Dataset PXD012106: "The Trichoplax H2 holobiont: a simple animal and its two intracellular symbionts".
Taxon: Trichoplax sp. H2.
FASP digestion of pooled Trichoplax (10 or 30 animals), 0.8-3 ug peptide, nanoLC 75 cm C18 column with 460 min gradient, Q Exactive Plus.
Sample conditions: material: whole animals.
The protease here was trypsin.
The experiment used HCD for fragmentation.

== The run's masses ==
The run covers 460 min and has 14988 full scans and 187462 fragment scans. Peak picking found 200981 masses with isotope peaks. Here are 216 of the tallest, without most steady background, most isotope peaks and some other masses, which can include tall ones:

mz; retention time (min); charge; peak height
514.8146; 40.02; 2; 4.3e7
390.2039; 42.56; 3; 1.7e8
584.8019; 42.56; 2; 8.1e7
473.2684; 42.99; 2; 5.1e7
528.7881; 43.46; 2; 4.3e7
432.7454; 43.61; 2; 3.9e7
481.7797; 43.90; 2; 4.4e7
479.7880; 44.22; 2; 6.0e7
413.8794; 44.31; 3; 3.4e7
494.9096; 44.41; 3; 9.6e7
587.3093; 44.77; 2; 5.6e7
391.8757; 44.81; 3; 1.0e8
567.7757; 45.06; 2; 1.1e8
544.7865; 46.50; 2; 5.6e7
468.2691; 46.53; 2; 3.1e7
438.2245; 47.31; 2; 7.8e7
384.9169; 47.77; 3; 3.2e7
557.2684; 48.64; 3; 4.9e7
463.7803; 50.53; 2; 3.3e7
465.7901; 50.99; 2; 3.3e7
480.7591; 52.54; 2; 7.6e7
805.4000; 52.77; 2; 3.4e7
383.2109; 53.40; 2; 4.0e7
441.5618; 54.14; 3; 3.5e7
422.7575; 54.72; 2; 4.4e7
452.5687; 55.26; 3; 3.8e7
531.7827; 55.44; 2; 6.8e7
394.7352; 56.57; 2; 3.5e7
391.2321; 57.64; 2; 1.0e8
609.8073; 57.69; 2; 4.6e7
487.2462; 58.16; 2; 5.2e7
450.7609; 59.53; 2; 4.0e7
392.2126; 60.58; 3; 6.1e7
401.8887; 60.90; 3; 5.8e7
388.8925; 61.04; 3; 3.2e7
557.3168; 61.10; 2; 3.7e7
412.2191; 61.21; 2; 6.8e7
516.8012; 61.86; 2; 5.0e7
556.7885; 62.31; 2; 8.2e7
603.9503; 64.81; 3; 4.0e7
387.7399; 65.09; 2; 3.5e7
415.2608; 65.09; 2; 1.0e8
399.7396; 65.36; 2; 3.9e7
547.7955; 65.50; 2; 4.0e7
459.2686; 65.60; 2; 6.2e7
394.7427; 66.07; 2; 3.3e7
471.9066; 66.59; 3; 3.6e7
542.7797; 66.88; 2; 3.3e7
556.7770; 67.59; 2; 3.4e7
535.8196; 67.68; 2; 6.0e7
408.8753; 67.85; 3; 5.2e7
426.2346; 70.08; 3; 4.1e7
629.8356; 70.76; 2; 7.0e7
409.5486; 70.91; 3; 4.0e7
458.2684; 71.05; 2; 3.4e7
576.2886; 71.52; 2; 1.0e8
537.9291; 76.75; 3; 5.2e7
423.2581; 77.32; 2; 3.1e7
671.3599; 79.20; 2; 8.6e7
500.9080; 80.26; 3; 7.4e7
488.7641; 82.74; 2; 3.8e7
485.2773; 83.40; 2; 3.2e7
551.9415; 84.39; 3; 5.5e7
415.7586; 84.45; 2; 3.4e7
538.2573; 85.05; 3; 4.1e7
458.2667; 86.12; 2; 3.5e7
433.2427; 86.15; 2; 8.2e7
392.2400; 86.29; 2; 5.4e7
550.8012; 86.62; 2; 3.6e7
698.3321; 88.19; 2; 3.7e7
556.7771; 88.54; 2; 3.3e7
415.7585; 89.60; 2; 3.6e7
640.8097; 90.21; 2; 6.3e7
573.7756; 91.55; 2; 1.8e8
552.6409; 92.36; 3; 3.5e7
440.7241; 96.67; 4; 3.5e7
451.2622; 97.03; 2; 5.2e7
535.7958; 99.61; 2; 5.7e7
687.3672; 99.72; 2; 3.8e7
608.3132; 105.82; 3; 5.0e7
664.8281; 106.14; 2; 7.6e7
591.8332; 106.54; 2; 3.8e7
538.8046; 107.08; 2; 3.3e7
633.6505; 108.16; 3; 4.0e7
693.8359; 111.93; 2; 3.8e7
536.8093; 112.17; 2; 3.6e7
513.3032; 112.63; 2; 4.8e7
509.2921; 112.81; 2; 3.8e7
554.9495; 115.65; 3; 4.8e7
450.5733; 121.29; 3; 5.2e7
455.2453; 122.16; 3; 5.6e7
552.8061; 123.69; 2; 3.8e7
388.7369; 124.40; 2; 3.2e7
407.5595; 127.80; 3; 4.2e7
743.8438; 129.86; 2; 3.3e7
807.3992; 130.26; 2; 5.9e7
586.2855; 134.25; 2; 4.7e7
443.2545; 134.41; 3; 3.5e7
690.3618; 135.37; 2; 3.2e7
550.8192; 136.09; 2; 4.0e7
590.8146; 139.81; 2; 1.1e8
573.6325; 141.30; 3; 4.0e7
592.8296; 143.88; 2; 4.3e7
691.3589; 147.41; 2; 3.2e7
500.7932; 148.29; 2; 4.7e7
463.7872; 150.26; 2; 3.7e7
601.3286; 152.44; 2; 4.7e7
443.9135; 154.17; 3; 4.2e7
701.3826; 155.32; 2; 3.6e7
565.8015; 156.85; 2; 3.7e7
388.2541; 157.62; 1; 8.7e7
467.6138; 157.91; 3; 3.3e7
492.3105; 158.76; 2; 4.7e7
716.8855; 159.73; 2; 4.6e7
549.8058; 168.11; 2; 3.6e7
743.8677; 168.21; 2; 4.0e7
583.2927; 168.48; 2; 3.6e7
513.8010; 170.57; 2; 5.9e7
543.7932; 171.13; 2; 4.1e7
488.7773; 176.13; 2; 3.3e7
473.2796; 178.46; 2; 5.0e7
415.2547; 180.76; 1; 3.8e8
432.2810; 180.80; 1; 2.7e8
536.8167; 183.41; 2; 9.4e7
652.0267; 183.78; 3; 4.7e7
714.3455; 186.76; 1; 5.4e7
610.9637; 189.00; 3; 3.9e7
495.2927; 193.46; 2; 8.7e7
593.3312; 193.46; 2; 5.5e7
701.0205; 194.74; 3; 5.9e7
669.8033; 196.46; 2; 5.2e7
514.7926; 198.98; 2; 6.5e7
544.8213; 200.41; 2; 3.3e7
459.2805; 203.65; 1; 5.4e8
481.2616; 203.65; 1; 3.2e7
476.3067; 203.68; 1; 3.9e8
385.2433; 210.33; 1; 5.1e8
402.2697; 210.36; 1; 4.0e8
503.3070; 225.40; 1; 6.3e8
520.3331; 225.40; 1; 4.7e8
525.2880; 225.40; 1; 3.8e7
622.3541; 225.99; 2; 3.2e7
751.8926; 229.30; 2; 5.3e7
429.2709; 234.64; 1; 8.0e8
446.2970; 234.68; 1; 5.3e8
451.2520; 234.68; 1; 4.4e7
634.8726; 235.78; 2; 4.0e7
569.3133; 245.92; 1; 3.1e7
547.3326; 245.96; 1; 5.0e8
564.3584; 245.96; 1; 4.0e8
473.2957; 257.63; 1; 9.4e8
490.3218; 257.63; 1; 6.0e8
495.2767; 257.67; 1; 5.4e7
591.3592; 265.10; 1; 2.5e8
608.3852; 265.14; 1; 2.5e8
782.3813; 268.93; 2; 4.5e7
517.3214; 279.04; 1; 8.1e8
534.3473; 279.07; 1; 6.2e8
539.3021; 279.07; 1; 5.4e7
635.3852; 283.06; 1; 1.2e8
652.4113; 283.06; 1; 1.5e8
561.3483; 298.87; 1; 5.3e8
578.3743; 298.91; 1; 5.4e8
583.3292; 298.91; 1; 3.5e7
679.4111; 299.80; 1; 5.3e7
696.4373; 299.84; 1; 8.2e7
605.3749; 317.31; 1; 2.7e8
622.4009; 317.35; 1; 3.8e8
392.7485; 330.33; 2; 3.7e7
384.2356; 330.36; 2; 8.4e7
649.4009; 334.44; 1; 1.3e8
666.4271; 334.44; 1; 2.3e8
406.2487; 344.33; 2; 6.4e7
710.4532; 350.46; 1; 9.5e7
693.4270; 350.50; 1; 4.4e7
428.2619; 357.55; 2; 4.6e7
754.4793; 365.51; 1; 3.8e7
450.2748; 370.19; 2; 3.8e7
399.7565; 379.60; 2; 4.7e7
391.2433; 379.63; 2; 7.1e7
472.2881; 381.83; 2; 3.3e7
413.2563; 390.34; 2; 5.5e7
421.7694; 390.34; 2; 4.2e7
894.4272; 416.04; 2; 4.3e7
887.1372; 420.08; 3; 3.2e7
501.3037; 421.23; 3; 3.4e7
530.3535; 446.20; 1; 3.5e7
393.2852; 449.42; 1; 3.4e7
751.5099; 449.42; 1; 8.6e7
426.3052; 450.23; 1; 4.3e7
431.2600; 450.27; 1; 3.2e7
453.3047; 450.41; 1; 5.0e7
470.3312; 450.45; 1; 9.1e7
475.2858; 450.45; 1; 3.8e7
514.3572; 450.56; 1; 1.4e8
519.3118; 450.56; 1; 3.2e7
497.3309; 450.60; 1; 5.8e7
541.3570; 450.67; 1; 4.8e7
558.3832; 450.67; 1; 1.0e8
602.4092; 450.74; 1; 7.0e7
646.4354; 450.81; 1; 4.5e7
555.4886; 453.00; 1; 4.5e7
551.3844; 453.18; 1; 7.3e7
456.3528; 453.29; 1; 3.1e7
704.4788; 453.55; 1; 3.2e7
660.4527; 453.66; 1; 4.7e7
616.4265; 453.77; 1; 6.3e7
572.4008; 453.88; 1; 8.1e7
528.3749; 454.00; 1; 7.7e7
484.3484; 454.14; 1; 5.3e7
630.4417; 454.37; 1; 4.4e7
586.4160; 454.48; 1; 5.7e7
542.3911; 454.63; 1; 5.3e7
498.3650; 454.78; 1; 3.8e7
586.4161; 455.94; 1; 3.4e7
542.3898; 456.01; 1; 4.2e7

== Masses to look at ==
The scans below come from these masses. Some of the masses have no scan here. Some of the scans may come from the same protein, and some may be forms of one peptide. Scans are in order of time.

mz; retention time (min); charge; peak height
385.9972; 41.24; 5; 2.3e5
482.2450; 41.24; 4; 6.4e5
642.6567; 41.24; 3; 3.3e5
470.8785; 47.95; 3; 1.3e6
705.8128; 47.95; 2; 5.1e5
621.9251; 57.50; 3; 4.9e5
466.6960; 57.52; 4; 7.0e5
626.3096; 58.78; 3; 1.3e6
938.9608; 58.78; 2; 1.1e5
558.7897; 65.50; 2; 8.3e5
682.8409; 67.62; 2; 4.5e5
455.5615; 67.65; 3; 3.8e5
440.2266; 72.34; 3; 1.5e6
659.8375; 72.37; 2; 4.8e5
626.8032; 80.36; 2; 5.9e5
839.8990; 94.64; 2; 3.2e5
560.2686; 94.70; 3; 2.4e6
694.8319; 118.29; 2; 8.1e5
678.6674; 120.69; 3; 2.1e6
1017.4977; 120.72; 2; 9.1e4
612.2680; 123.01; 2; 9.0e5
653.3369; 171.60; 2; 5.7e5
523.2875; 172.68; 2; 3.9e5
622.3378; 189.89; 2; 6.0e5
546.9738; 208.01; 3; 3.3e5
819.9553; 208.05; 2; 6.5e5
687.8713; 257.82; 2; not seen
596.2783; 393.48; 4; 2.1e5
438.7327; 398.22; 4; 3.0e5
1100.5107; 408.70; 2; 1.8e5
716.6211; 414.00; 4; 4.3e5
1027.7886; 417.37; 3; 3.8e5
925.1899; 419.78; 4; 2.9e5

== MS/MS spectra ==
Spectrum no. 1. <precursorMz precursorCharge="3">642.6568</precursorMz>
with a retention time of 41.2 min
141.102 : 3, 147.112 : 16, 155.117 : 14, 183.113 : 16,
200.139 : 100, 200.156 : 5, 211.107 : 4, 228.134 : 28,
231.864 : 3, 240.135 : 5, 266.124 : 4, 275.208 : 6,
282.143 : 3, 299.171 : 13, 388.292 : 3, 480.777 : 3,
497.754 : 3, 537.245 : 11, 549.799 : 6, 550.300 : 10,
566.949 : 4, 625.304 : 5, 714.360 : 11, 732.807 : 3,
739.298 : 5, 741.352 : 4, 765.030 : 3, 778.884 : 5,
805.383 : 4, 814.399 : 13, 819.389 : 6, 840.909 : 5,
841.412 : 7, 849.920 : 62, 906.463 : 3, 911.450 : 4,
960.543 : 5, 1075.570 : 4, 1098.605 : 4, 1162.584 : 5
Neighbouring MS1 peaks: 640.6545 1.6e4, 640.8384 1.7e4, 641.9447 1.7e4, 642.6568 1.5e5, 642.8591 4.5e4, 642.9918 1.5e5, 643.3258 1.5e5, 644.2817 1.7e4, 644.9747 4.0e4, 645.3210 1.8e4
Matched peaks: 147.112 y1, 200.139 a2, 211.107 b2-NH3, 228.134 b2, 266.124 int HQ, 275.208 y2, 282.143 b3-NH3, 299.171 b3, 388.292 y3, 480.777 y8++, 566.949 y15+++, 714.360 y12++, 778.884 y13++, 805.383 y14-H2O++, 814.399 y14++, 840.909 y15-H2O++, 841.412 y15-NH3++, 849.920 y15++, 906.463 y16++, 960.543 y8, 1075.570 y9, 1162.584 y10
Putative peptide: NLAAEHQSN[Deamidated]GEEEKIKK (prob. 98%)

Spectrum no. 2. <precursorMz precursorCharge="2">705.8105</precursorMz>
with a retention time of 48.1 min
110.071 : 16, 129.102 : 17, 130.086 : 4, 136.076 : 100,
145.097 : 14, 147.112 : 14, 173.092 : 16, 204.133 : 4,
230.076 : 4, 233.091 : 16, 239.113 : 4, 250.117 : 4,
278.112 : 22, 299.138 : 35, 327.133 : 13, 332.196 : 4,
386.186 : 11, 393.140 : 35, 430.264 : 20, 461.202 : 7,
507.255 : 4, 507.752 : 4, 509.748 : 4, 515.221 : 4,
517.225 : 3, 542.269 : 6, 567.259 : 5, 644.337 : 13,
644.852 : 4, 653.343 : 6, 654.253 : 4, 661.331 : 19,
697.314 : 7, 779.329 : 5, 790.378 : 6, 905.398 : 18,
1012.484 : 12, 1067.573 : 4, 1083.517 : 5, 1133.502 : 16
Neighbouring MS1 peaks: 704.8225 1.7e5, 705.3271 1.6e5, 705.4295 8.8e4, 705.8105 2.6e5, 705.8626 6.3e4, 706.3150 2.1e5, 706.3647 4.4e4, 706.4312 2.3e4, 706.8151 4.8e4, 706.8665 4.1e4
Matched peaks: 129.102 y1-H2O, 130.086 y1-NH3, 136.076 imm Y, 147.112 y1, 230.076 int ND, 250.117 a2, 278.112 b2, 386.186 int PC[Carbamidomethyl]K, 393.140 b3, 509.748 y8++, 567.259 y9++, 661.331 y5, 790.378 y6, 905.398 y7, 1133.502 y9
Putative peptide: YNDLDEPC[Carbamidomethyl]KEK (prob. 99%)

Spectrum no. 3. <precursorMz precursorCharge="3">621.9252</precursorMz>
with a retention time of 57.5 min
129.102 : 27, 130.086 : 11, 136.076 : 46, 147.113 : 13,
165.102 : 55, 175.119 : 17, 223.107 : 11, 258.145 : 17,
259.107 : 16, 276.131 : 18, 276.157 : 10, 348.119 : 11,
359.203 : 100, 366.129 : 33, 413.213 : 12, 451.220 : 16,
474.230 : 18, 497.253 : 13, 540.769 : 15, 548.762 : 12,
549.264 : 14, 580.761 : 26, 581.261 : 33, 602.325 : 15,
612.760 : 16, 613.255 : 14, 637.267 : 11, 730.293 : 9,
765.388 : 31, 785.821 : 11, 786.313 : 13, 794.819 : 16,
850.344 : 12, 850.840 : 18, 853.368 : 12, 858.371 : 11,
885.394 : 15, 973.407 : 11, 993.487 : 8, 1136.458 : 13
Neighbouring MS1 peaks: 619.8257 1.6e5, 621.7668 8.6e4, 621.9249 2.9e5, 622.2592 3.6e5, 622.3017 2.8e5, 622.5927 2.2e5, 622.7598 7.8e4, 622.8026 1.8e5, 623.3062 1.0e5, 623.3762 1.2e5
Matched peaks: 129.102 y1-H2O, 130.086 y1-NH3, 136.076 imm Y, 147.113 y1, 258.145 y2-H2O, 259.107 b2-NH3, 276.131 b2, 276.157 y2, 413.213 y3, 637.267 y10++, 730.293 y12++, 785.821 y13-H2O++, 786.313 y13-NH3++, 794.819 b13++, 850.344 y14-NH3++, 850.840 y14-NH3++ isotope, 858.371 y7, 973.407 y8, 1136.458 y9
Putative peptide: FQEADHYDAENMHEK (prob. 99%)
Likely also present: YSDIYKDPSR [z=2] - 175.119 y1, 359.203 y3, 366.129 b3, 474.230 y4, 602.325 y5, 765.388 y6, 885.394 b7

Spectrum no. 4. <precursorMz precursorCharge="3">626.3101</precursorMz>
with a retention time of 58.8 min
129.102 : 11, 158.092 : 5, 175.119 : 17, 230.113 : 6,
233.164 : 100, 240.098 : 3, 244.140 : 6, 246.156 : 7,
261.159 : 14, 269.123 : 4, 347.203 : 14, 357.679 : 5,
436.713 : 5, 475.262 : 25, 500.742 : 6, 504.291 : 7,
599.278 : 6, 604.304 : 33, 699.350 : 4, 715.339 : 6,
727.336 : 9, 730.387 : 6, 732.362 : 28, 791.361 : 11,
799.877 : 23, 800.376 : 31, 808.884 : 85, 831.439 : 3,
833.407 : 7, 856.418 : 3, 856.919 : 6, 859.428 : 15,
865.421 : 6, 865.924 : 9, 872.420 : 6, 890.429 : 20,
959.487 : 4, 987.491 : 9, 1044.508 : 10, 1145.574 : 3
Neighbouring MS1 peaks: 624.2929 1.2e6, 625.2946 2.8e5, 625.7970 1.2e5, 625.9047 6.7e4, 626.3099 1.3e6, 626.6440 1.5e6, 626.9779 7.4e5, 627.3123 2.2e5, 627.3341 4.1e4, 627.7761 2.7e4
Matched peaks: 158.092 y1-NH3, 175.119 y1, 230.113 int TQ, 233.164 a2, 244.140 int SR, 246.156 y2, 261.159 b2, 347.203 y3, 357.679 y6-H2O++, 436.713 y8-H2O++, 475.262 y4, 500.742 y9-H2O++, 504.291 b4, 604.304 y5, 715.339 y6-NH3, 730.387 b6, 732.362 y6, 799.877 y14-H2O++, 800.376 y14-NH3++, 808.884 y14++, 831.439 a7, 833.407 y7, 856.418 y15-H2O++, 856.919 y15-NH3++, 859.428 b7, 865.421 y15++, 865.924 y15++ isotope, 872.420 y8-H2O, 890.429 y8, 959.487 a8, 987.491 b8, 1044.508 b9
Putative peptide: FISRPEEQGTQEQTAR (prob. 99%)

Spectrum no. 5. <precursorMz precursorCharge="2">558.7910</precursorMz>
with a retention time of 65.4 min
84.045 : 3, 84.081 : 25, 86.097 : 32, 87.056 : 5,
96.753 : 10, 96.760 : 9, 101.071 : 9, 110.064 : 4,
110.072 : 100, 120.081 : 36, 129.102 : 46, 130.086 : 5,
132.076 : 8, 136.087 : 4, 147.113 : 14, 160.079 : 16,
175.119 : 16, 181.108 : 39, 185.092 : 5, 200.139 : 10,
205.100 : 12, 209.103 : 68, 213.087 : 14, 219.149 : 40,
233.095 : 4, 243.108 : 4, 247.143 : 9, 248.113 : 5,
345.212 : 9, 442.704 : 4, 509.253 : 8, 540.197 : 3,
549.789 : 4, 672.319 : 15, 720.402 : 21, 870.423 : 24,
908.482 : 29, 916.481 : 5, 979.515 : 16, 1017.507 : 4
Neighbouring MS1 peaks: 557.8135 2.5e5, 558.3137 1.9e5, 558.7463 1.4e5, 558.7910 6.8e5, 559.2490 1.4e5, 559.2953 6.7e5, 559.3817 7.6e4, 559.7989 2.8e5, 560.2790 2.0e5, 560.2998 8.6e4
Matched peaks: 86.097 imm L/I, 110.072 imm H, 120.081 imm F, 175.119 y1, 181.108 a2, 209.103 b2, 549.789 prec-H2O++, 720.402 y6, 908.482 y8, 979.515 y9
Putative peptide: HASTPFITSR (prob. 90%)

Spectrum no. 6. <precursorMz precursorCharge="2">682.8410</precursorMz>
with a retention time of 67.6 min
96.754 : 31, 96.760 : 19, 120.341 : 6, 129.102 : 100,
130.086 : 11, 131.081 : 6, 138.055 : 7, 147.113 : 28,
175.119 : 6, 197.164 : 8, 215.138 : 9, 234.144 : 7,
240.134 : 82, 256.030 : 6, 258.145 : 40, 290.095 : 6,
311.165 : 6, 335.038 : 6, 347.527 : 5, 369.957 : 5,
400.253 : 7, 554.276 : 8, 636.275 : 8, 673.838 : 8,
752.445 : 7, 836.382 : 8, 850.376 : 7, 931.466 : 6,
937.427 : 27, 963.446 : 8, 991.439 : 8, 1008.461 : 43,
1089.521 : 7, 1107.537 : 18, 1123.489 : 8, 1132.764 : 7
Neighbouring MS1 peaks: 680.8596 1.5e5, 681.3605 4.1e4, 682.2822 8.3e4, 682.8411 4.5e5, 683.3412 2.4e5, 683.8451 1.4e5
Matched peaks: 129.102 y1-H2O, 130.086 y1-NH3, 147.113 y1, 234.144 y2, 636.275 y5, 673.838 prec-H2O++, 850.376 y7, 963.446 y8, 1123.489 y9
Putative peptide: KIC[Carbamidomethyl]IDVNQC[Carbamidomethyl]SK (prob. 90%)

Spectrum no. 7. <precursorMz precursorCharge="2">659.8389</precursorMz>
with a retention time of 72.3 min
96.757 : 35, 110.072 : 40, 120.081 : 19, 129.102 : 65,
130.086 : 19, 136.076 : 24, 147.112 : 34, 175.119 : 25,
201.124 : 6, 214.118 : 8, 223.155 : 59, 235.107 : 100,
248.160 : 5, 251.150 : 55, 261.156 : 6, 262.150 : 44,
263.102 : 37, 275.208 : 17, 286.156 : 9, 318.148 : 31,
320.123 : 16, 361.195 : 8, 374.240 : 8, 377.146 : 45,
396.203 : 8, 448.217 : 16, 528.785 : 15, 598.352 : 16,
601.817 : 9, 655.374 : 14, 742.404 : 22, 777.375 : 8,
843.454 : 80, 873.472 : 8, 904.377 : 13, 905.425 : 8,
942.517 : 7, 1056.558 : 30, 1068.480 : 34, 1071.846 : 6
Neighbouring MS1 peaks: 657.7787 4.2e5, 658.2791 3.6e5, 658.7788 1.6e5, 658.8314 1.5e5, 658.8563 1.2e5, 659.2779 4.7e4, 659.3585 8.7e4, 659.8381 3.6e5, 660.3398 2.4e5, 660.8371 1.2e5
Matched peaks: 120.081 imm F, 129.102 y1-H2O, 130.086 y1-NH3, 147.112 y1, 201.124 int VT, 214.118 int GGV, 235.107 a2, 263.102 b2, 275.208 y2, 320.123 b3, 377.146 b4, 528.785 y11++, 598.352 y5, 655.374 y6, 742.404 y7, 843.454 y8, 942.517 y9, 1056.558 y11
Putative peptide: DFGGVTSGPPEKK (prob. 99%)

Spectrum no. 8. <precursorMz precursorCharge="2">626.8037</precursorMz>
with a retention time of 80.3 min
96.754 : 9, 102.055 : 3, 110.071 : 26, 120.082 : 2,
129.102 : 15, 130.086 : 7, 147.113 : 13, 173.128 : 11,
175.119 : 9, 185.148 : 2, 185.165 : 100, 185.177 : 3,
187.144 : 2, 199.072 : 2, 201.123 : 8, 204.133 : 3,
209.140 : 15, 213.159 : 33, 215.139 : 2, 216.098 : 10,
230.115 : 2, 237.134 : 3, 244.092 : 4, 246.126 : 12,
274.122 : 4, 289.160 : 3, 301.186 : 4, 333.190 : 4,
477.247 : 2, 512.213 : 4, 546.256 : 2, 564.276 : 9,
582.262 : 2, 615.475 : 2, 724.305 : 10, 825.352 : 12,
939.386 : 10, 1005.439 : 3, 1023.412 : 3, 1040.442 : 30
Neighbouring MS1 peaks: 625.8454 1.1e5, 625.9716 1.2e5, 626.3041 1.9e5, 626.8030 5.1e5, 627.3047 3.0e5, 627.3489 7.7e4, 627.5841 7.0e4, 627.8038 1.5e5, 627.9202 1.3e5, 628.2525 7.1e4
Matched peaks: 129.102 y1-H2O, 130.086 y1-NH3, 147.113 y1, 173.128 int VT-CO, 185.165 a2, 201.123 int VT, 213.159 b2, 216.098 int TN, 333.190 y2, 477.247 y4, 512.213 y9-NH3++, 564.276 y5, 724.305 y6, 825.352 y7, 939.386 y8, 1023.412 y9-NH3, 1040.442 y9
Putative peptide: LVTNTC[Carbamidomethyl]SGSWK (prob. 99%)

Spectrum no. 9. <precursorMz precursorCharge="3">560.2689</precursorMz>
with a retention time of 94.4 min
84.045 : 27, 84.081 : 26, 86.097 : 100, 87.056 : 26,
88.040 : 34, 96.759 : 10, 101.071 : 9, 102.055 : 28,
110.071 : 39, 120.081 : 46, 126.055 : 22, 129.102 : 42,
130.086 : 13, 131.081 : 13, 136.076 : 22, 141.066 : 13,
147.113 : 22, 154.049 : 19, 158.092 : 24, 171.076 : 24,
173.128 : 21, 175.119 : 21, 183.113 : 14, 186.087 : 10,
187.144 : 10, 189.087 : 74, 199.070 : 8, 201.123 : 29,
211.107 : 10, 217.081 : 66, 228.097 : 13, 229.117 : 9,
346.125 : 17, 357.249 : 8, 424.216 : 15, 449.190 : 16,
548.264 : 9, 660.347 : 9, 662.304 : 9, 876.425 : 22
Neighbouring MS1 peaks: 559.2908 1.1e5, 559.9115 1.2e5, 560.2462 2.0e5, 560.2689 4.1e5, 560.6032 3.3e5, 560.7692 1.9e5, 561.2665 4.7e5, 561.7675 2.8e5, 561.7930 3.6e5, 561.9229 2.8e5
Matched peaks: 84.045 imm E-H2O, 84.081 imm K-NH3, 86.097 imm L/I, 87.056 imm N, 102.055 imm E, 110.071 imm H, 129.102 y1-H2O, 130.086 y1-NH3, 136.076 imm Y, 147.113 y1, 173.128 int SL-CO, 183.113 int SL-H2O, 189.087 a2, 199.070 b2-H2O, 201.123 int SL, 211.107 int EV-H2O, 217.081 b2, 229.117 int EV, 346.125 b3, 424.216 y3, 660.347 y5, 876.425 y7
Putative peptide: SEEVGTSLSEVHNYK (prob. 90%)

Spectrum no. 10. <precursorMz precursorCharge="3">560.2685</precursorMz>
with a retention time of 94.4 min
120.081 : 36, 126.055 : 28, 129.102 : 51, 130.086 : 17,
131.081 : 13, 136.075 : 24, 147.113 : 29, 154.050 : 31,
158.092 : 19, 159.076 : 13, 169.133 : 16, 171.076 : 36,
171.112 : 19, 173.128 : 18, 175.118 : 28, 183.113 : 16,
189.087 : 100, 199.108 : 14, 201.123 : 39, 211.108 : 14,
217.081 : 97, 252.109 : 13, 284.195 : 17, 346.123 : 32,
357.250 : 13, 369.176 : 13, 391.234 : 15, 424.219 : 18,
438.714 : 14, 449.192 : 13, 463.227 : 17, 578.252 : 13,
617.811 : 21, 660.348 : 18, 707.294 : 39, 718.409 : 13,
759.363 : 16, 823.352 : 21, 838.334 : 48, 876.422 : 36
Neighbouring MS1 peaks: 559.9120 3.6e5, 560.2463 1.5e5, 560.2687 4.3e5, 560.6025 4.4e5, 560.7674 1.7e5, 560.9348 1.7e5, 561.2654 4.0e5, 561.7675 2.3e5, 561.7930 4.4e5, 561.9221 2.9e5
The same precursor as scan 9 and at about the same time. The peaks in common include that scan's b2, b3, y1, y3, y5 and y7.
Matched peaks: 129.102 y1-H2O, 130.086 y1-NH3, 136.075 imm Y, 147.113 y1, 189.087 a2, 217.081 b2, 346.123 b3, 424.219 y3, 438.714 y7++, 617.811 y11++, 660.348 y5, 876.422 y7
Putative peptide: SEEVGTSLSEVHNYK (prob. 99%)
Likely also present: LGIMEDSSNR [z=2] - 171.112 b2, 175.118 y1, 284.195 b3, 463.227 y4, 578.252 y5, 707.294 y6, 838.334 y7

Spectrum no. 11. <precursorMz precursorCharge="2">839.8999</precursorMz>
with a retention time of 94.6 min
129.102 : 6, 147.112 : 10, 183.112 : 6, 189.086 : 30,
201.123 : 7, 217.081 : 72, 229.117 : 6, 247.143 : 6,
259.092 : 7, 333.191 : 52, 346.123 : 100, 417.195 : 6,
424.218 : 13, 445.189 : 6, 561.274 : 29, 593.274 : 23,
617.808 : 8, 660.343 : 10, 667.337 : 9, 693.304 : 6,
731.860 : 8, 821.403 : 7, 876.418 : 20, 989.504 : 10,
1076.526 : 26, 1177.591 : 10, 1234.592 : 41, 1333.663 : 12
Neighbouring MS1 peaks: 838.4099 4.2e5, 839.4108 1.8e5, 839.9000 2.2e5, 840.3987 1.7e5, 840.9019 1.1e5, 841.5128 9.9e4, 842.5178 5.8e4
The same neutral mass as scan 9, in a different charge state and at about the same time. Shared peaks include that scan's b2, b3, y1, y3, y5 and y7.
Matched peaks: 129.102 y1-H2O, 147.112 y1, 183.112 int SL-H2O, 189.086 a2, 201.123 int SL, 217.081 b2, 229.117 int EV, 259.092 int EE, 346.123 b3, 417.195 a4, 424.218 y3, 445.189 b4, 561.274 y4, 617.808 y11++, 660.343 y5, 667.337 y12++, 731.860 y13++, 876.418 y7, 989.504 y8, 1076.526 y9, 1177.591 y10, 1234.592 y11, 1333.663 y12
Putative peptide: SEEVGTSLSEVHNYK (prob. 99%)

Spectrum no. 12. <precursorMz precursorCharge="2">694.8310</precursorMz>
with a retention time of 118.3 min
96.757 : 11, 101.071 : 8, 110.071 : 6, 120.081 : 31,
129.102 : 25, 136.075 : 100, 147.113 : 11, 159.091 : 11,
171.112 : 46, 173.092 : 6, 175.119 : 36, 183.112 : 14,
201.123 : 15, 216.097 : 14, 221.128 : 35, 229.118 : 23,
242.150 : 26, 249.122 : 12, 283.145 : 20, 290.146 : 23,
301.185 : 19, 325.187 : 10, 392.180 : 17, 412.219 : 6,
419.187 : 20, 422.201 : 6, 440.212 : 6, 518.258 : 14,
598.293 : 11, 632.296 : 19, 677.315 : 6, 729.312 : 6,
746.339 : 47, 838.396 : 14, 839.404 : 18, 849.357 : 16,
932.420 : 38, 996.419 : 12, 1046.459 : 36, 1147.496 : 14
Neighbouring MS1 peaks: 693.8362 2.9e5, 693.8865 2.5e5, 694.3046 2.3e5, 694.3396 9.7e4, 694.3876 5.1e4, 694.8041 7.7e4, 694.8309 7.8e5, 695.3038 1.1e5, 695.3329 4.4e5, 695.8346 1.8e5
Matched peaks: 159.091 imm W, 171.112 b2, 173.092 int AT, 175.119 y1, 201.123 int VE-CO, 216.097 int TN, 229.118 int VE, 242.150 b3, 290.146 y2, 325.187 b4-H2O, 419.187 y3, 440.212 b5-NH3, 518.258 y4, 632.296 y5, 729.312 y6-NH3, 746.339 y6, 932.420 y7, 1046.459 y8, 1147.496 y9
Putative peptide: LGATNWNNVEDR (prob. 99%)

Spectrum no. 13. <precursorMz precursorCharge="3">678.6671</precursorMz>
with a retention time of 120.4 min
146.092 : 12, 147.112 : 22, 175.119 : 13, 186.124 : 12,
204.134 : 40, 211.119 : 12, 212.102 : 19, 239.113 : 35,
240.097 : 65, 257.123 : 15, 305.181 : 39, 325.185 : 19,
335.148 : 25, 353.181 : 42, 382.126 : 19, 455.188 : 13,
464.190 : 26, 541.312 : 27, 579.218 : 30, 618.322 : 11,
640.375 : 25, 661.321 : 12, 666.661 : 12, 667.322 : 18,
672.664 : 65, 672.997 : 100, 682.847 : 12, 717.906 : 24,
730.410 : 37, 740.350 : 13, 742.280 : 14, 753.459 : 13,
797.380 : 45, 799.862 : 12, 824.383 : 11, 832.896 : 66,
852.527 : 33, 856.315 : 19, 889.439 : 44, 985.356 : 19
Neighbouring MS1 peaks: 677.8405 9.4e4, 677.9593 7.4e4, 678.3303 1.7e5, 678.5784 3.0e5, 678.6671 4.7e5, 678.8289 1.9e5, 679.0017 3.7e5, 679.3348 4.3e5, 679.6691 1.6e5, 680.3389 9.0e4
Matched peaks: 147.112 y1, 186.124 y2-H2O, 204.134 y2, 239.113 b2-H2O, 240.097 b2-NH3, 257.123 b2, 305.181 y3, 353.181 b3-NH3, 618.322 y11++, 672.664 prec-H2O+++, 672.997 prec-NH3+++, 682.847 y12++, 730.410 y7, 740.350 y13++, 797.380 y14++, 799.862 b14-H2O++, 824.383 y15-NH3++, 832.896 y15++, 889.439 y16++
Putative peptide: QQLANDEAYRDPTNLTGK (prob. 99%)

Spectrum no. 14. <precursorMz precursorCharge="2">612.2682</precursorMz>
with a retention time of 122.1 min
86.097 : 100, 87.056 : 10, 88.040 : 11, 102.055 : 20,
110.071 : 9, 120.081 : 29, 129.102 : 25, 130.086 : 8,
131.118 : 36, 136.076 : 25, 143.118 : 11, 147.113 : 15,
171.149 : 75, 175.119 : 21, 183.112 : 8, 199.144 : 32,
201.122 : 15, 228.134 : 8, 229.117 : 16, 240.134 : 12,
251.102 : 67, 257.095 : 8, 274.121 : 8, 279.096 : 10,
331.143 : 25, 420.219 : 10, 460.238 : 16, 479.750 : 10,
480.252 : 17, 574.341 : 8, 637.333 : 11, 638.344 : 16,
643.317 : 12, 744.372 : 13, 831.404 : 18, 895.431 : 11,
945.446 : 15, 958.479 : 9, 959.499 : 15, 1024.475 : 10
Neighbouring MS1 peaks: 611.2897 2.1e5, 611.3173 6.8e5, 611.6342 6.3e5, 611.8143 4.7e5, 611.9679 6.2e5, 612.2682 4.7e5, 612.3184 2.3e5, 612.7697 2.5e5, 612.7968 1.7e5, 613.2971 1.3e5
Matched peaks: 87.056 imm N, 88.040 a1, 120.081 imm F, 136.076 imm Y, 175.119 y1, 251.102 a2, 279.096 b2, 643.317 y5, 744.372 y6, 831.404 y7, 945.446 y8
Putative peptide: DYNSTSAFYR (prob. 99%)

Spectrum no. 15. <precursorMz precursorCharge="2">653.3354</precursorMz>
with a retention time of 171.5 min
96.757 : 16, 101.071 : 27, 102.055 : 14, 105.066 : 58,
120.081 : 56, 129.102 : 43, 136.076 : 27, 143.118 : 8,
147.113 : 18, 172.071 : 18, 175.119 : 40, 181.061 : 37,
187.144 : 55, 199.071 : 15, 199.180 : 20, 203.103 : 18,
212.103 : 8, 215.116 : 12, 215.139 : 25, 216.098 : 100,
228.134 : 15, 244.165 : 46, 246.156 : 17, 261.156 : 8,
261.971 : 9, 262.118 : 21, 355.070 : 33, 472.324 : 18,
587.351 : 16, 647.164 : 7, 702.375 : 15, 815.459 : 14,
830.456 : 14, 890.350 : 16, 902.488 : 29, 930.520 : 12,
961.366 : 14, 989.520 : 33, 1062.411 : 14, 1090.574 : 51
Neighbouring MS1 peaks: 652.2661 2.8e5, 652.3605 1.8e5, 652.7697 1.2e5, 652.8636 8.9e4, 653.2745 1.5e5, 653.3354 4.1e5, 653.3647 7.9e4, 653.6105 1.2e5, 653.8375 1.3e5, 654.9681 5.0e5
Matched peaks: 101.071 imm Q, 175.119 y1, 199.071 b2-NH3, 216.098 b2, 246.156 y2, 472.324 y4, 587.351 y5, 702.375 y6, 815.459 y7, 902.488 y8, 989.520 y9, 1090.574 y10
Putative peptide: SQTSSLDDLIAR (prob. 99%)

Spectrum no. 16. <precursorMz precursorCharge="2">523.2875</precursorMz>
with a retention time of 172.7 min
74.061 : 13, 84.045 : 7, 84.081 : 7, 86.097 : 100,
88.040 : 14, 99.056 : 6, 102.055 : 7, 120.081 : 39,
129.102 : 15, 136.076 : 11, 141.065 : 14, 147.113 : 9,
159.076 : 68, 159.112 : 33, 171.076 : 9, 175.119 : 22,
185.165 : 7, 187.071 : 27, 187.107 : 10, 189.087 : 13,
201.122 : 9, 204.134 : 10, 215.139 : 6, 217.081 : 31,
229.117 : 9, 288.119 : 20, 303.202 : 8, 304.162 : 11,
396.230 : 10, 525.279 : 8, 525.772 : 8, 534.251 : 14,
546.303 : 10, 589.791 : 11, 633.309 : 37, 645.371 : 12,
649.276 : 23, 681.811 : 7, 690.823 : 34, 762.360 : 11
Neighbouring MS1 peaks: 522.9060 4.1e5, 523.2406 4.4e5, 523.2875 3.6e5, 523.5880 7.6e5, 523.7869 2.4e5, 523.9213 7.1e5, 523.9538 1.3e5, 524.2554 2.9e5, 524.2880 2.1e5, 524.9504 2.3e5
Matched peaks: 74.061 a1, 84.081 imm K-NH3, 86.097 imm L/I, 88.040 imm D, 129.102 y1-H2O, 147.113 y1, 187.107 y2-NH3, 189.087 a2, 204.134 y2, 217.081 b2, 288.119 b3, 303.202 y3, 546.303 y5, 645.371 y6
Putative peptide: TDAIVGWVGK (prob. 99%)

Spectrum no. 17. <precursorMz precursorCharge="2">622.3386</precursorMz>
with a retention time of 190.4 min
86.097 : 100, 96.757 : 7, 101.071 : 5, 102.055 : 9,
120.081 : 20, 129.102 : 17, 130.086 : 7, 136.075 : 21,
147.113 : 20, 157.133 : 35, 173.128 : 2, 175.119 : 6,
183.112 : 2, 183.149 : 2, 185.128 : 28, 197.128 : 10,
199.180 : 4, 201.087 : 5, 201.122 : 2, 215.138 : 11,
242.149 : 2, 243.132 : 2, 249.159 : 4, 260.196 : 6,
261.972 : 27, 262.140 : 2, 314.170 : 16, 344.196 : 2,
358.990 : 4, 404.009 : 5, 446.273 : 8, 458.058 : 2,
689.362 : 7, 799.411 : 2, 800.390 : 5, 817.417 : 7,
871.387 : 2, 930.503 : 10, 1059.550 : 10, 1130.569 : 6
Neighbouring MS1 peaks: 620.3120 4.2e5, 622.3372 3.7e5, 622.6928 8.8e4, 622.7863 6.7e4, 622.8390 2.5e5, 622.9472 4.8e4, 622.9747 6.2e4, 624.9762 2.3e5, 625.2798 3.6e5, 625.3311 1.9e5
Matched peaks: 86.097 imm L/I, 101.071 imm Q, 102.055 imm E, 129.102 y1-H2O, 130.086 y1-NH3, 147.113 y1, 157.133 a2, 185.128 b2, 201.087 int AE, 215.138 int EL-CO, 242.149 int LQ, 243.132 int EL, 260.196 y2, 314.170 b3, 446.273 y3, 689.362 y5, 799.411 y6-H2O, 800.390 y6-NH3, 817.417 y6, 930.503 y7, 1059.550 y8
Putative peptide: IAELQNEWLK (prob. 99%)

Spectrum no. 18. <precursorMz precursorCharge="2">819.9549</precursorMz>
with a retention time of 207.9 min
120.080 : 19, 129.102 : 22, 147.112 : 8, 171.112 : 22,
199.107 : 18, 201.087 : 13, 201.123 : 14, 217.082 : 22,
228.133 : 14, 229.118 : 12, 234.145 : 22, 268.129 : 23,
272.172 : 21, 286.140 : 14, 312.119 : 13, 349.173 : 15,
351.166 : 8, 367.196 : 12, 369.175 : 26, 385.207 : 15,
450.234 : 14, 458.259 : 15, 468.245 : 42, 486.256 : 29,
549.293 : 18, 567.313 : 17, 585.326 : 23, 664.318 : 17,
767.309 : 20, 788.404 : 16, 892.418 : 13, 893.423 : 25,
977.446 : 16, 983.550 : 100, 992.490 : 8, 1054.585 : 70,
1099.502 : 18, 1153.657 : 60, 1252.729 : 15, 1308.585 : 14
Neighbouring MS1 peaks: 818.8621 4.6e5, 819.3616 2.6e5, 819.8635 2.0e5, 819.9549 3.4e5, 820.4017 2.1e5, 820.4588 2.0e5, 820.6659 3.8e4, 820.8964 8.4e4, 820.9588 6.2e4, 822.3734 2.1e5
Matched peaks: 171.112 a2, 199.107 b2, 201.123 int TV, 217.082 int SE, 268.129 b3-H2O, 272.172 y2, 286.140 b3, 369.175 b4-H2O, 385.207 int PSTV, 458.259 a5, 468.245 b5-H2O, 486.256 b5, 567.313 b6-H2O, 585.326 b6, 983.550 y9, 1054.585 y10, 1153.657 y11, 1252.729 y12
Putative peptide: TPSTVVAPSETALLPR (prob. 90%)

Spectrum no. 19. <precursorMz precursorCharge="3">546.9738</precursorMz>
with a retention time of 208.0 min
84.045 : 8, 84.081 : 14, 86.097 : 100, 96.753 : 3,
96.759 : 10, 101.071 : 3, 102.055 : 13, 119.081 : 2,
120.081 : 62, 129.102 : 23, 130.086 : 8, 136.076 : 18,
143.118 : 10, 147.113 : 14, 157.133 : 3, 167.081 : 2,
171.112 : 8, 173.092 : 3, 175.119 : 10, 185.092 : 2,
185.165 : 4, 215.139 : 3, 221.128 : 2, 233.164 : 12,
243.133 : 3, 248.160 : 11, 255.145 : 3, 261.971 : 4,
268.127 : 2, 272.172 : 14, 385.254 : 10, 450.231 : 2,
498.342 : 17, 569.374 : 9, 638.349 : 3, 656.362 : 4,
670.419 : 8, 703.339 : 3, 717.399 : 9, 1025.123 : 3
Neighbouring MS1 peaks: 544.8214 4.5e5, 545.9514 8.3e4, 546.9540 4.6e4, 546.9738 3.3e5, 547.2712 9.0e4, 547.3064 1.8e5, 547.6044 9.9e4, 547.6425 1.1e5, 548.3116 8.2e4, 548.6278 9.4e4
Matched peaks: 84.045 imm E-H2O, 86.097 imm L/I, 102.055 imm E, 167.081 int PS-H2O, 171.112 a2, 173.092 int TA, 175.119 y1, 185.092 int PS, 255.145 y2-NH3, 268.127 b3-H2O, 272.172 y2, 385.254 y3, 498.342 y4, 569.374 y5, 638.349 b7-H2O, 656.362 b7, 670.419 y6
Putative peptide: TPSTVVAPSETALLPR (prob. 90%)

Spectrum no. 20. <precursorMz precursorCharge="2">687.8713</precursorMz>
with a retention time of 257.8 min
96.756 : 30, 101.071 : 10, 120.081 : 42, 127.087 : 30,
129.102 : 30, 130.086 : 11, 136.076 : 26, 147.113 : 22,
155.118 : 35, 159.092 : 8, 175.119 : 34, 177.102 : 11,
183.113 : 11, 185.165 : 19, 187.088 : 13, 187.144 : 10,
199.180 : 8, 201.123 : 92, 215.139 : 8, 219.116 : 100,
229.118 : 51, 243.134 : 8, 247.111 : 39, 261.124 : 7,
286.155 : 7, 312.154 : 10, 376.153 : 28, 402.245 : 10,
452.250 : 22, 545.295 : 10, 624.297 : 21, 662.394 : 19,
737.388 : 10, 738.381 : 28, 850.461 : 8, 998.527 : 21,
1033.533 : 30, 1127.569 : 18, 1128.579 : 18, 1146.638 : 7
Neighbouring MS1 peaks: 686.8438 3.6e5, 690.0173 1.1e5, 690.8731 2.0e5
Matched peaks: 101.071 imm Q, 120.081 imm F, 175.119 y1, 201.123 a2, 229.118 b2, 402.245 y3, 662.394 y5, 1033.533 y8, 1146.638 y9
Putative peptide: DIIDQQFILNR (prob. 99%)
Likely also present: M[Oxidation]VEFILGDTGFK [z=2] - 147.113 y1, 247.111 b2, 376.153 b3, 452.250 y4, 624.297 y6, 850.461 y8

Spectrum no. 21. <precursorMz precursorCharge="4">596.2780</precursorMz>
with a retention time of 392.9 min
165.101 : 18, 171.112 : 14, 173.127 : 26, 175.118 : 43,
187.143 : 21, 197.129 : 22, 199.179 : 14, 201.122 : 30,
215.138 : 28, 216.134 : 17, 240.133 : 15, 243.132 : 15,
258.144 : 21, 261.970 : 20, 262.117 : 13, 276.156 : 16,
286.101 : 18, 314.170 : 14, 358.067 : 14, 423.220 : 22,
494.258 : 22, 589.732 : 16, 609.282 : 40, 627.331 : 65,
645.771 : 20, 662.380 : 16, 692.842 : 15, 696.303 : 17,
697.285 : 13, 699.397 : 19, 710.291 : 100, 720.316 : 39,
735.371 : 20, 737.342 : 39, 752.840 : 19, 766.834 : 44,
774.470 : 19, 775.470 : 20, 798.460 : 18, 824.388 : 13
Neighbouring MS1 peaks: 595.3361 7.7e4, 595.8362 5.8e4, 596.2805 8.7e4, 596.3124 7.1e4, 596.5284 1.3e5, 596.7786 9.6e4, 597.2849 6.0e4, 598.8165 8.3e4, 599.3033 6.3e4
Matched peaks: 216.134 b2, 258.144 y2-H2O, 276.156 y2, 423.220 y3, 494.258 y4, 609.282 y5, 645.771 b11++, 710.291 b12++, 720.316 y6-NH3, 737.342 y6, 766.834 b13++
Putative peptide: SKEC[Carbamidomethyl]GADYEHLEIIQDAFEK (prob. 90%)

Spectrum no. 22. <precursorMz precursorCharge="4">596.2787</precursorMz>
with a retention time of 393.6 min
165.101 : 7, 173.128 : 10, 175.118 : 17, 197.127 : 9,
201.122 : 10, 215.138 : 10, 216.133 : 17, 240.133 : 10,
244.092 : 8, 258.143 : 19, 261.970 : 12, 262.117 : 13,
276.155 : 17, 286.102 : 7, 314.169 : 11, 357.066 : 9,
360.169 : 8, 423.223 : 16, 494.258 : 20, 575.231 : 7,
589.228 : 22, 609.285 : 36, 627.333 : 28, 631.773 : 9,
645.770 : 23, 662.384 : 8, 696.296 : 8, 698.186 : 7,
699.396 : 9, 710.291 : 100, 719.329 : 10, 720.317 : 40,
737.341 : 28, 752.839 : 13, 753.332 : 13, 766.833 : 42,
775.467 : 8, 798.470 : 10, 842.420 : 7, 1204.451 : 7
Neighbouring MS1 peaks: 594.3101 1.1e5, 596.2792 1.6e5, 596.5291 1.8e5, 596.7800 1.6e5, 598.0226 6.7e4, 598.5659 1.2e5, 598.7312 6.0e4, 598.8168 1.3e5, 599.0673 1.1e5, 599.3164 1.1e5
Same precursor as scan 21. The peaks in common include scan 21's b11++, b12++, b13++, y2, y3, y4, y5 and y6.
Matched peaks: 216.133 b2, 244.092 int QD, 258.143 y2-H2O, 276.155 y2, 360.169 y6-H2O++, 423.223 y3, 494.258 y4, 589.228 b10++, 609.285 y5, 645.770 b11++, 710.291 b12++, 719.329 y6-H2O, 720.317 y6-NH3, 737.341 y6, 766.833 b13++
Putative peptide: SKEC[Carbamidomethyl]GADYEHLEIIQDAFEK (prob. 99%)

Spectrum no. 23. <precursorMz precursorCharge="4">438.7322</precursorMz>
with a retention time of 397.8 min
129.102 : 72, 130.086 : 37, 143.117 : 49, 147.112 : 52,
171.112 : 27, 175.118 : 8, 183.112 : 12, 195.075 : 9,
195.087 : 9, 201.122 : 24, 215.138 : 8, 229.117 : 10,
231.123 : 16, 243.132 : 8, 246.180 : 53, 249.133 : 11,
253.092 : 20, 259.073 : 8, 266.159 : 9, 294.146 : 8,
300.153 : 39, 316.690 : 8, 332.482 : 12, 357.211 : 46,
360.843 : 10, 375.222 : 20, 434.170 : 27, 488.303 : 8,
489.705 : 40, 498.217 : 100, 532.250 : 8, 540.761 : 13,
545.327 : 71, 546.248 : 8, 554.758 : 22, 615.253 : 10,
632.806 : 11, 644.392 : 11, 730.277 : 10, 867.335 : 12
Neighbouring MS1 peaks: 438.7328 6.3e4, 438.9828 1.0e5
Matched peaks: 129.102 y1-H2O, 130.086 y1-NH3, 143.117 int GL-CO, 147.112 y1, 171.112 int GL, 201.122 int DL-CO, 215.138 int LE-CO, 229.117 int DL, 243.132 int LE, 246.180 y2, 249.133 b2-NH3, 253.092 int HD, 266.159 b2, 300.153 int GLE, 332.482 b8+++, 357.211 y3-H2O, 375.222 y3, 488.303 y4, 489.705 b8-NH3++, 498.217 b8++, 545.327 y5, 546.248 b9-NH3++, 554.758 b9++, 632.806 b11++, 644.392 y6
Putative peptide: KHDSFQHDLVGLEVK (prob. 99%)

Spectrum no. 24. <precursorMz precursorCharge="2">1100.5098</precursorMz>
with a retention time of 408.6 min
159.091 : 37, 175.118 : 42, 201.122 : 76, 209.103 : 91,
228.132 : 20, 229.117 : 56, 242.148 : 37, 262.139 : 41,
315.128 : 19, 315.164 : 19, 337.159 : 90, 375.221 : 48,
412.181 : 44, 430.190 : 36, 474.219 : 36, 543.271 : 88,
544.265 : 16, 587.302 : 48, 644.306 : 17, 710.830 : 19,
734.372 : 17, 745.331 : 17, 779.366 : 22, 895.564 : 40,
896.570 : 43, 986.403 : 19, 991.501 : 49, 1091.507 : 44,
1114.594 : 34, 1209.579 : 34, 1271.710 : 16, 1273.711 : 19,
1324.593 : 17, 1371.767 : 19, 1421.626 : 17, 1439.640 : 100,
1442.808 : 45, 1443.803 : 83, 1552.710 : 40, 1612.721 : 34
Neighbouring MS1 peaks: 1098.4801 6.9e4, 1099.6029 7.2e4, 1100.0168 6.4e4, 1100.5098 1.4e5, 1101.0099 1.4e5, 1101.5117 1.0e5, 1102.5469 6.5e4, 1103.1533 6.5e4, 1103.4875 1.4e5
Matched peaks: 159.091 imm W, 209.103 b2, 262.139 y2, 337.159 b3, 375.221 y3, 474.219 b4, 587.302 b5, 710.830 b12++, 734.372 b6, 745.331 b13-H2O++, 779.366 y6, 1091.507 b9, 1612.721 y13
Putative peptide: AHQHLFEIDEAESWMIDK picked at isotope +1 (prob. 99%)

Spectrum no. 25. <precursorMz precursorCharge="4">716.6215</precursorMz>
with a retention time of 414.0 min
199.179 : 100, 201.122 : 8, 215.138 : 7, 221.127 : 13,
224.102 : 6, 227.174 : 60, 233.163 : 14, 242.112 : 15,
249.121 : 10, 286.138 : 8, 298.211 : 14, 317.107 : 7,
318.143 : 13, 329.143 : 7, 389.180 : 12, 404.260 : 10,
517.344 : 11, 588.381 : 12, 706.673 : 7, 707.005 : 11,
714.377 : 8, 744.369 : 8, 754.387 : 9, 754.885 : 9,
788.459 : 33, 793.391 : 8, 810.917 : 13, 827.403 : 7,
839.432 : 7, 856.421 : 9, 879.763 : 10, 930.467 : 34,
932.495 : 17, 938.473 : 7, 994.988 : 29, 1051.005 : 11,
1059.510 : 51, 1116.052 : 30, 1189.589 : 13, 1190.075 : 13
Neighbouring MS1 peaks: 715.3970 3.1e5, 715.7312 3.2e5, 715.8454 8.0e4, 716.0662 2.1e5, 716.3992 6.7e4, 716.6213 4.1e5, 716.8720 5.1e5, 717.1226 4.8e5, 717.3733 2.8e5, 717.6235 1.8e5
Matched peaks: 199.179 a2, 215.138 int IT, 221.127 int TF-CO, 227.174 b2, 249.121 int TF, 298.211 b3, 404.260 y3, 517.344 y4, 588.381 y5, 706.673 y18+++, 707.005 y18+++ isotope, 744.369 y19+++, 788.459 y7, 793.391 y20+++, 879.763 y23+++, 930.467 y16++, 994.988 y17++, 1051.005 y18-NH3++, 1059.510 y18++, 1116.052 y19++, 1189.589 y20++
Putative peptide: LLASTFIEEGC[Carbamidomethyl]DRVEQNLAEAITKR (prob. 90%)

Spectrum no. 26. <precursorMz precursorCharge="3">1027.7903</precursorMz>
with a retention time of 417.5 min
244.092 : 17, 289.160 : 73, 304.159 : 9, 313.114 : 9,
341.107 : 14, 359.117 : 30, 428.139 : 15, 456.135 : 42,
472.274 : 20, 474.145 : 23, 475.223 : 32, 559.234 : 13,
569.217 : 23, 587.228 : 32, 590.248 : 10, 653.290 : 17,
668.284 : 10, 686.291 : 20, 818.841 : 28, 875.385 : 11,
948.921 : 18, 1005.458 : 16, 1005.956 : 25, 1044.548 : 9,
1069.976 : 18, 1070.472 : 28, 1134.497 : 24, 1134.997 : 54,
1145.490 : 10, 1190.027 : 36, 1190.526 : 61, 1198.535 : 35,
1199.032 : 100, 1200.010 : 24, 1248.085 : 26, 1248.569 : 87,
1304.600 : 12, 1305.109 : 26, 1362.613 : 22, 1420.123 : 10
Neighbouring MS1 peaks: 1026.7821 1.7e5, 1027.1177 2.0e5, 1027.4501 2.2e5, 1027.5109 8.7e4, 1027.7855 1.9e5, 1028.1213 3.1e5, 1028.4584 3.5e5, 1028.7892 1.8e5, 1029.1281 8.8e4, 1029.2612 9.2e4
Matched peaks: 244.092 b3, 289.160 y2, 341.107 b4-H2O, 359.117 b4, 456.135 b5-H2O, 474.145 b5, 475.223 y4, 559.234 a6, 569.217 b6-H2O, 587.228 b6, 590.248 y5, 653.290 y11++, 668.284 b7-H2O, 686.291 b7, 818.841 y14++, 875.385 y15++, 948.921 y16++, 1005.458 y17++, 1005.956 y17++ isotope, 1069.976 y18++, 1070.472 y18++ isotope, 1134.497 y19++, 1134.997 y19++ isotope, 1190.027 y20-NH3++, 1190.526 y20-NH3++ isotope, 1198.535 y20++, 1304.600 y22++, 1305.109 y22++ isotope
Putative peptide: N[Deamidated]GADDLVQEELFISEDIRDAMEDADNR (prob. 98%)

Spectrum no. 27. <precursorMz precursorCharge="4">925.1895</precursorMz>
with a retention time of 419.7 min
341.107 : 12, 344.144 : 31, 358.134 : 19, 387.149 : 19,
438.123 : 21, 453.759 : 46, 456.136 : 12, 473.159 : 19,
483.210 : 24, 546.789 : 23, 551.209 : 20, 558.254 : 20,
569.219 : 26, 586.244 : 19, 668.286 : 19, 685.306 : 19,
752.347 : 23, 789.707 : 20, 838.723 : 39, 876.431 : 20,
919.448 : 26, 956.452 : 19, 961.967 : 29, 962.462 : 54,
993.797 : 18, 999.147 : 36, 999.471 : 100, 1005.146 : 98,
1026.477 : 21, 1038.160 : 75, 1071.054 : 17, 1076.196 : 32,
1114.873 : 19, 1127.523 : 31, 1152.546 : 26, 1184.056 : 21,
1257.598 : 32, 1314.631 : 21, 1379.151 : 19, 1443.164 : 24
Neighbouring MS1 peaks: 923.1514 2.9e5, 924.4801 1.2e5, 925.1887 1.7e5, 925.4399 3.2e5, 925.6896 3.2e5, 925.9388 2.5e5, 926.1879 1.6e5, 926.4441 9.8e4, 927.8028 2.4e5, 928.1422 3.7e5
Matched peaks: 341.107 b4-NH3, 344.144 int DDL, 358.134 b4, 387.149 int QEE, 453.759 y7++, 456.136 b5-NH3, 473.159 b5, 546.789 y9++, 569.219 b6-NH3, 586.244 b6, 668.286 b7-NH3, 685.306 b7, 789.707 y20+++, 838.723 y21+++, 876.431 y22+++, 919.448 y23+++, 961.967 y16++, 962.462 y24+++, 1005.146 y25+++, 1038.160 y26+++, 1127.523 y19++, 1152.546 y29+++, 1184.056 y20++, 1257.598 y21++, 1443.164 y24++
Putative peptide: NGADDLVQEELFISEDIRDAMEDADNRFTQLK (prob. 90%)

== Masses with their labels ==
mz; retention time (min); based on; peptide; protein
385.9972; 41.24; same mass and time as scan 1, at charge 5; NLAAEHQSN[Deamidated]GEEEKIKK; Spectrin beta chain (B3SAT8)
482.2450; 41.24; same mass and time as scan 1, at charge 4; NLAAEHQSN[Deamidated]GEEEKIKK; Spectrin beta chain (B3SAT8)
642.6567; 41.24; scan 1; NLAAEHQSN[Deamidated]GEEEKIKK; Spectrin beta chain (B3SAT8)
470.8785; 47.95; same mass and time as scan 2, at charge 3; YNDLDEPC[Carbamidomethyl]KEK; Spectrin beta chain (B3SAT8)
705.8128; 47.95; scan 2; YNDLDEPC[Carbamidomethyl]KEK; Spectrin beta chain (B3SAT8)
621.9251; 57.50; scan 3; FQEADHYDAENMHEK; Spectrin beta chain (B3SAT8)
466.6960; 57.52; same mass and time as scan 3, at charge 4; FQEADHYDAENMHEK; Spectrin beta chain (B3SAT8)
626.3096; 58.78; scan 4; FISRPEEQGTQEQTAR; EF-hand domain-containing protein (B3RW52)
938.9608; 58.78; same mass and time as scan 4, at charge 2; FISRPEEQGTQEQTAR; EF-hand domain-containing protein (B3RW52)
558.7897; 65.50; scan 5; HASTPFITSR; EGF-like domain-containing protein (B3SAZ3)
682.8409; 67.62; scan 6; KIC[Carbamidomethyl]IDVNQC[Carbamidomethyl]SK; EGF-like domain-containing protein (B3SAZ3)
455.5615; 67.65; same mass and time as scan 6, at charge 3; KIC[Carbamidomethyl]IDVNQC[Carbamidomethyl]SK; EGF-like domain-containing protein (B3SAZ3)
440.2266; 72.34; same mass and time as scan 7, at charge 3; DFGGVTSGPPEKK; Very long-chain specific acyl-CoA dehydrogenase, mitochondrial (B3RUI6)
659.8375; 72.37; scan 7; DFGGVTSGPPEKK; Very long-chain specific acyl-CoA dehydrogenase, mitochondrial (B3RUI6)
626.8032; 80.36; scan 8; LVTNTC[Carbamidomethyl]SGSWK; EGF-like domain-containing protein (B3SAZ3)
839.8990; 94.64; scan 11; SEEVGTSLSEVHNYK; Spectrin beta chain (B3SAT8)
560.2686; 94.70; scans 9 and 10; SEEVGTSLSEVHNYK; Spectrin beta chain (B3SAT8)
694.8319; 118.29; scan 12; LGATNWNNVEDR; EF-hand domain-containing protein (B3RW52)
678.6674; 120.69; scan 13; QQLANDEAYRDPTNLTGK; Spectrin beta chain (B3SAT8)
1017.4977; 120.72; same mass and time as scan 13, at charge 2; QQLANDEAYRDPTNLTGK; Spectrin beta chain (B3SAT8)
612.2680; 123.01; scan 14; DYNSTSAFYR; Spectrin beta chain (B3SAT8)
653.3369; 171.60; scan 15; SQTSSLDDLIAR; EF-hand domain-containing protein (B3RW52)
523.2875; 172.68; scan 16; TDAIVGWVGK; EGF-like domain-containing protein (B3SAZ3)
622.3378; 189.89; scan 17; IAELQNEWLK; Spectrin beta chain (B3SAT8)
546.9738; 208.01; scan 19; TPSTVVAPSETALLPR; EF-hand domain-containing protein (B3RW52)
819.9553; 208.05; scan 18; TPSTVVAPSETALLPR; EF-hand domain-containing protein (B3RW52)
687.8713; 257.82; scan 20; DIIDQQFILNR; Very long-chain specific acyl-CoA dehydrogenase, mitochondrial (B3RUI6)
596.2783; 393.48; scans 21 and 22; SKEC[Carbamidomethyl]GADYEHLEIIQDAFEK; Spectrin beta chain (B3SAT8)
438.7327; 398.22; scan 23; KHDSFQHDLVGLEVK; Spectrin beta chain (B3SAT8)
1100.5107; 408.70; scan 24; AHQHLFEIDEAESWMIDK picked at isotope +1; Spectrin beta chain (B3SAT8)
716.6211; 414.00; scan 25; LLASTFIEEGC[Carbamidomethyl]DRVEQNLAEAITKR; Very long-chain specific acyl-CoA dehydrogenase, mitochondrial (B3RUI6)
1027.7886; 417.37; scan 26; N[Deamidated]GADDLVQEELFISEDIRDAMEDADNR; Spectrin beta chain (B3SAT8)
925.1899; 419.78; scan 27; NGADDLVQEELFISEDIRDAMEDADNRFTQLK; Spectrin beta chain (B3SAT8)

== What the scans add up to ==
- Scans 1, 2, 3, 9, 10, 11, 13, 14, 17, 21, 22, 23, 24, 26 and 27: 12 peptides of Spectrin beta chain (TRIADDRAFT_32414, B3SAT8, Trichoplax adhaerens). These scans cover residues 1275-1292, 1335-1344, 1426-1440, 1448-1458, 1491-1505, 1574-1591, 1633-1664, 1703-1722, 1815-1839 and 1849-1865 of its 2211 residues.
- Scans 4, 12, 15, 18 and 19: 4 peptides of EF-hand domain-containing protein (TRIADDRAFT_24458, B3RW52, Trichoplax adhaerens). These scans cover residues 91-106, 448-459 and 550-577 of its 906 residues.
- Scans 5, 6, 8 and 16: 4 peptides of EGF-like domain-containing protein (TRIADDRAFT_61434, B3SAZ3, Trichoplax adhaerens). These scans cover residues 492-502, 549-558 and 636-656 of its 862 residues.
- Scans 7, 20 and 25: 3 peptides of Very long-chain specific acyl-CoA dehydrogenase, mitochondrial (TRIADDRAFT_23854, B3RUI6, Trichoplax adhaerens). These scans cover residues 237-249, 507-517 and 551-575 of its 604 residues.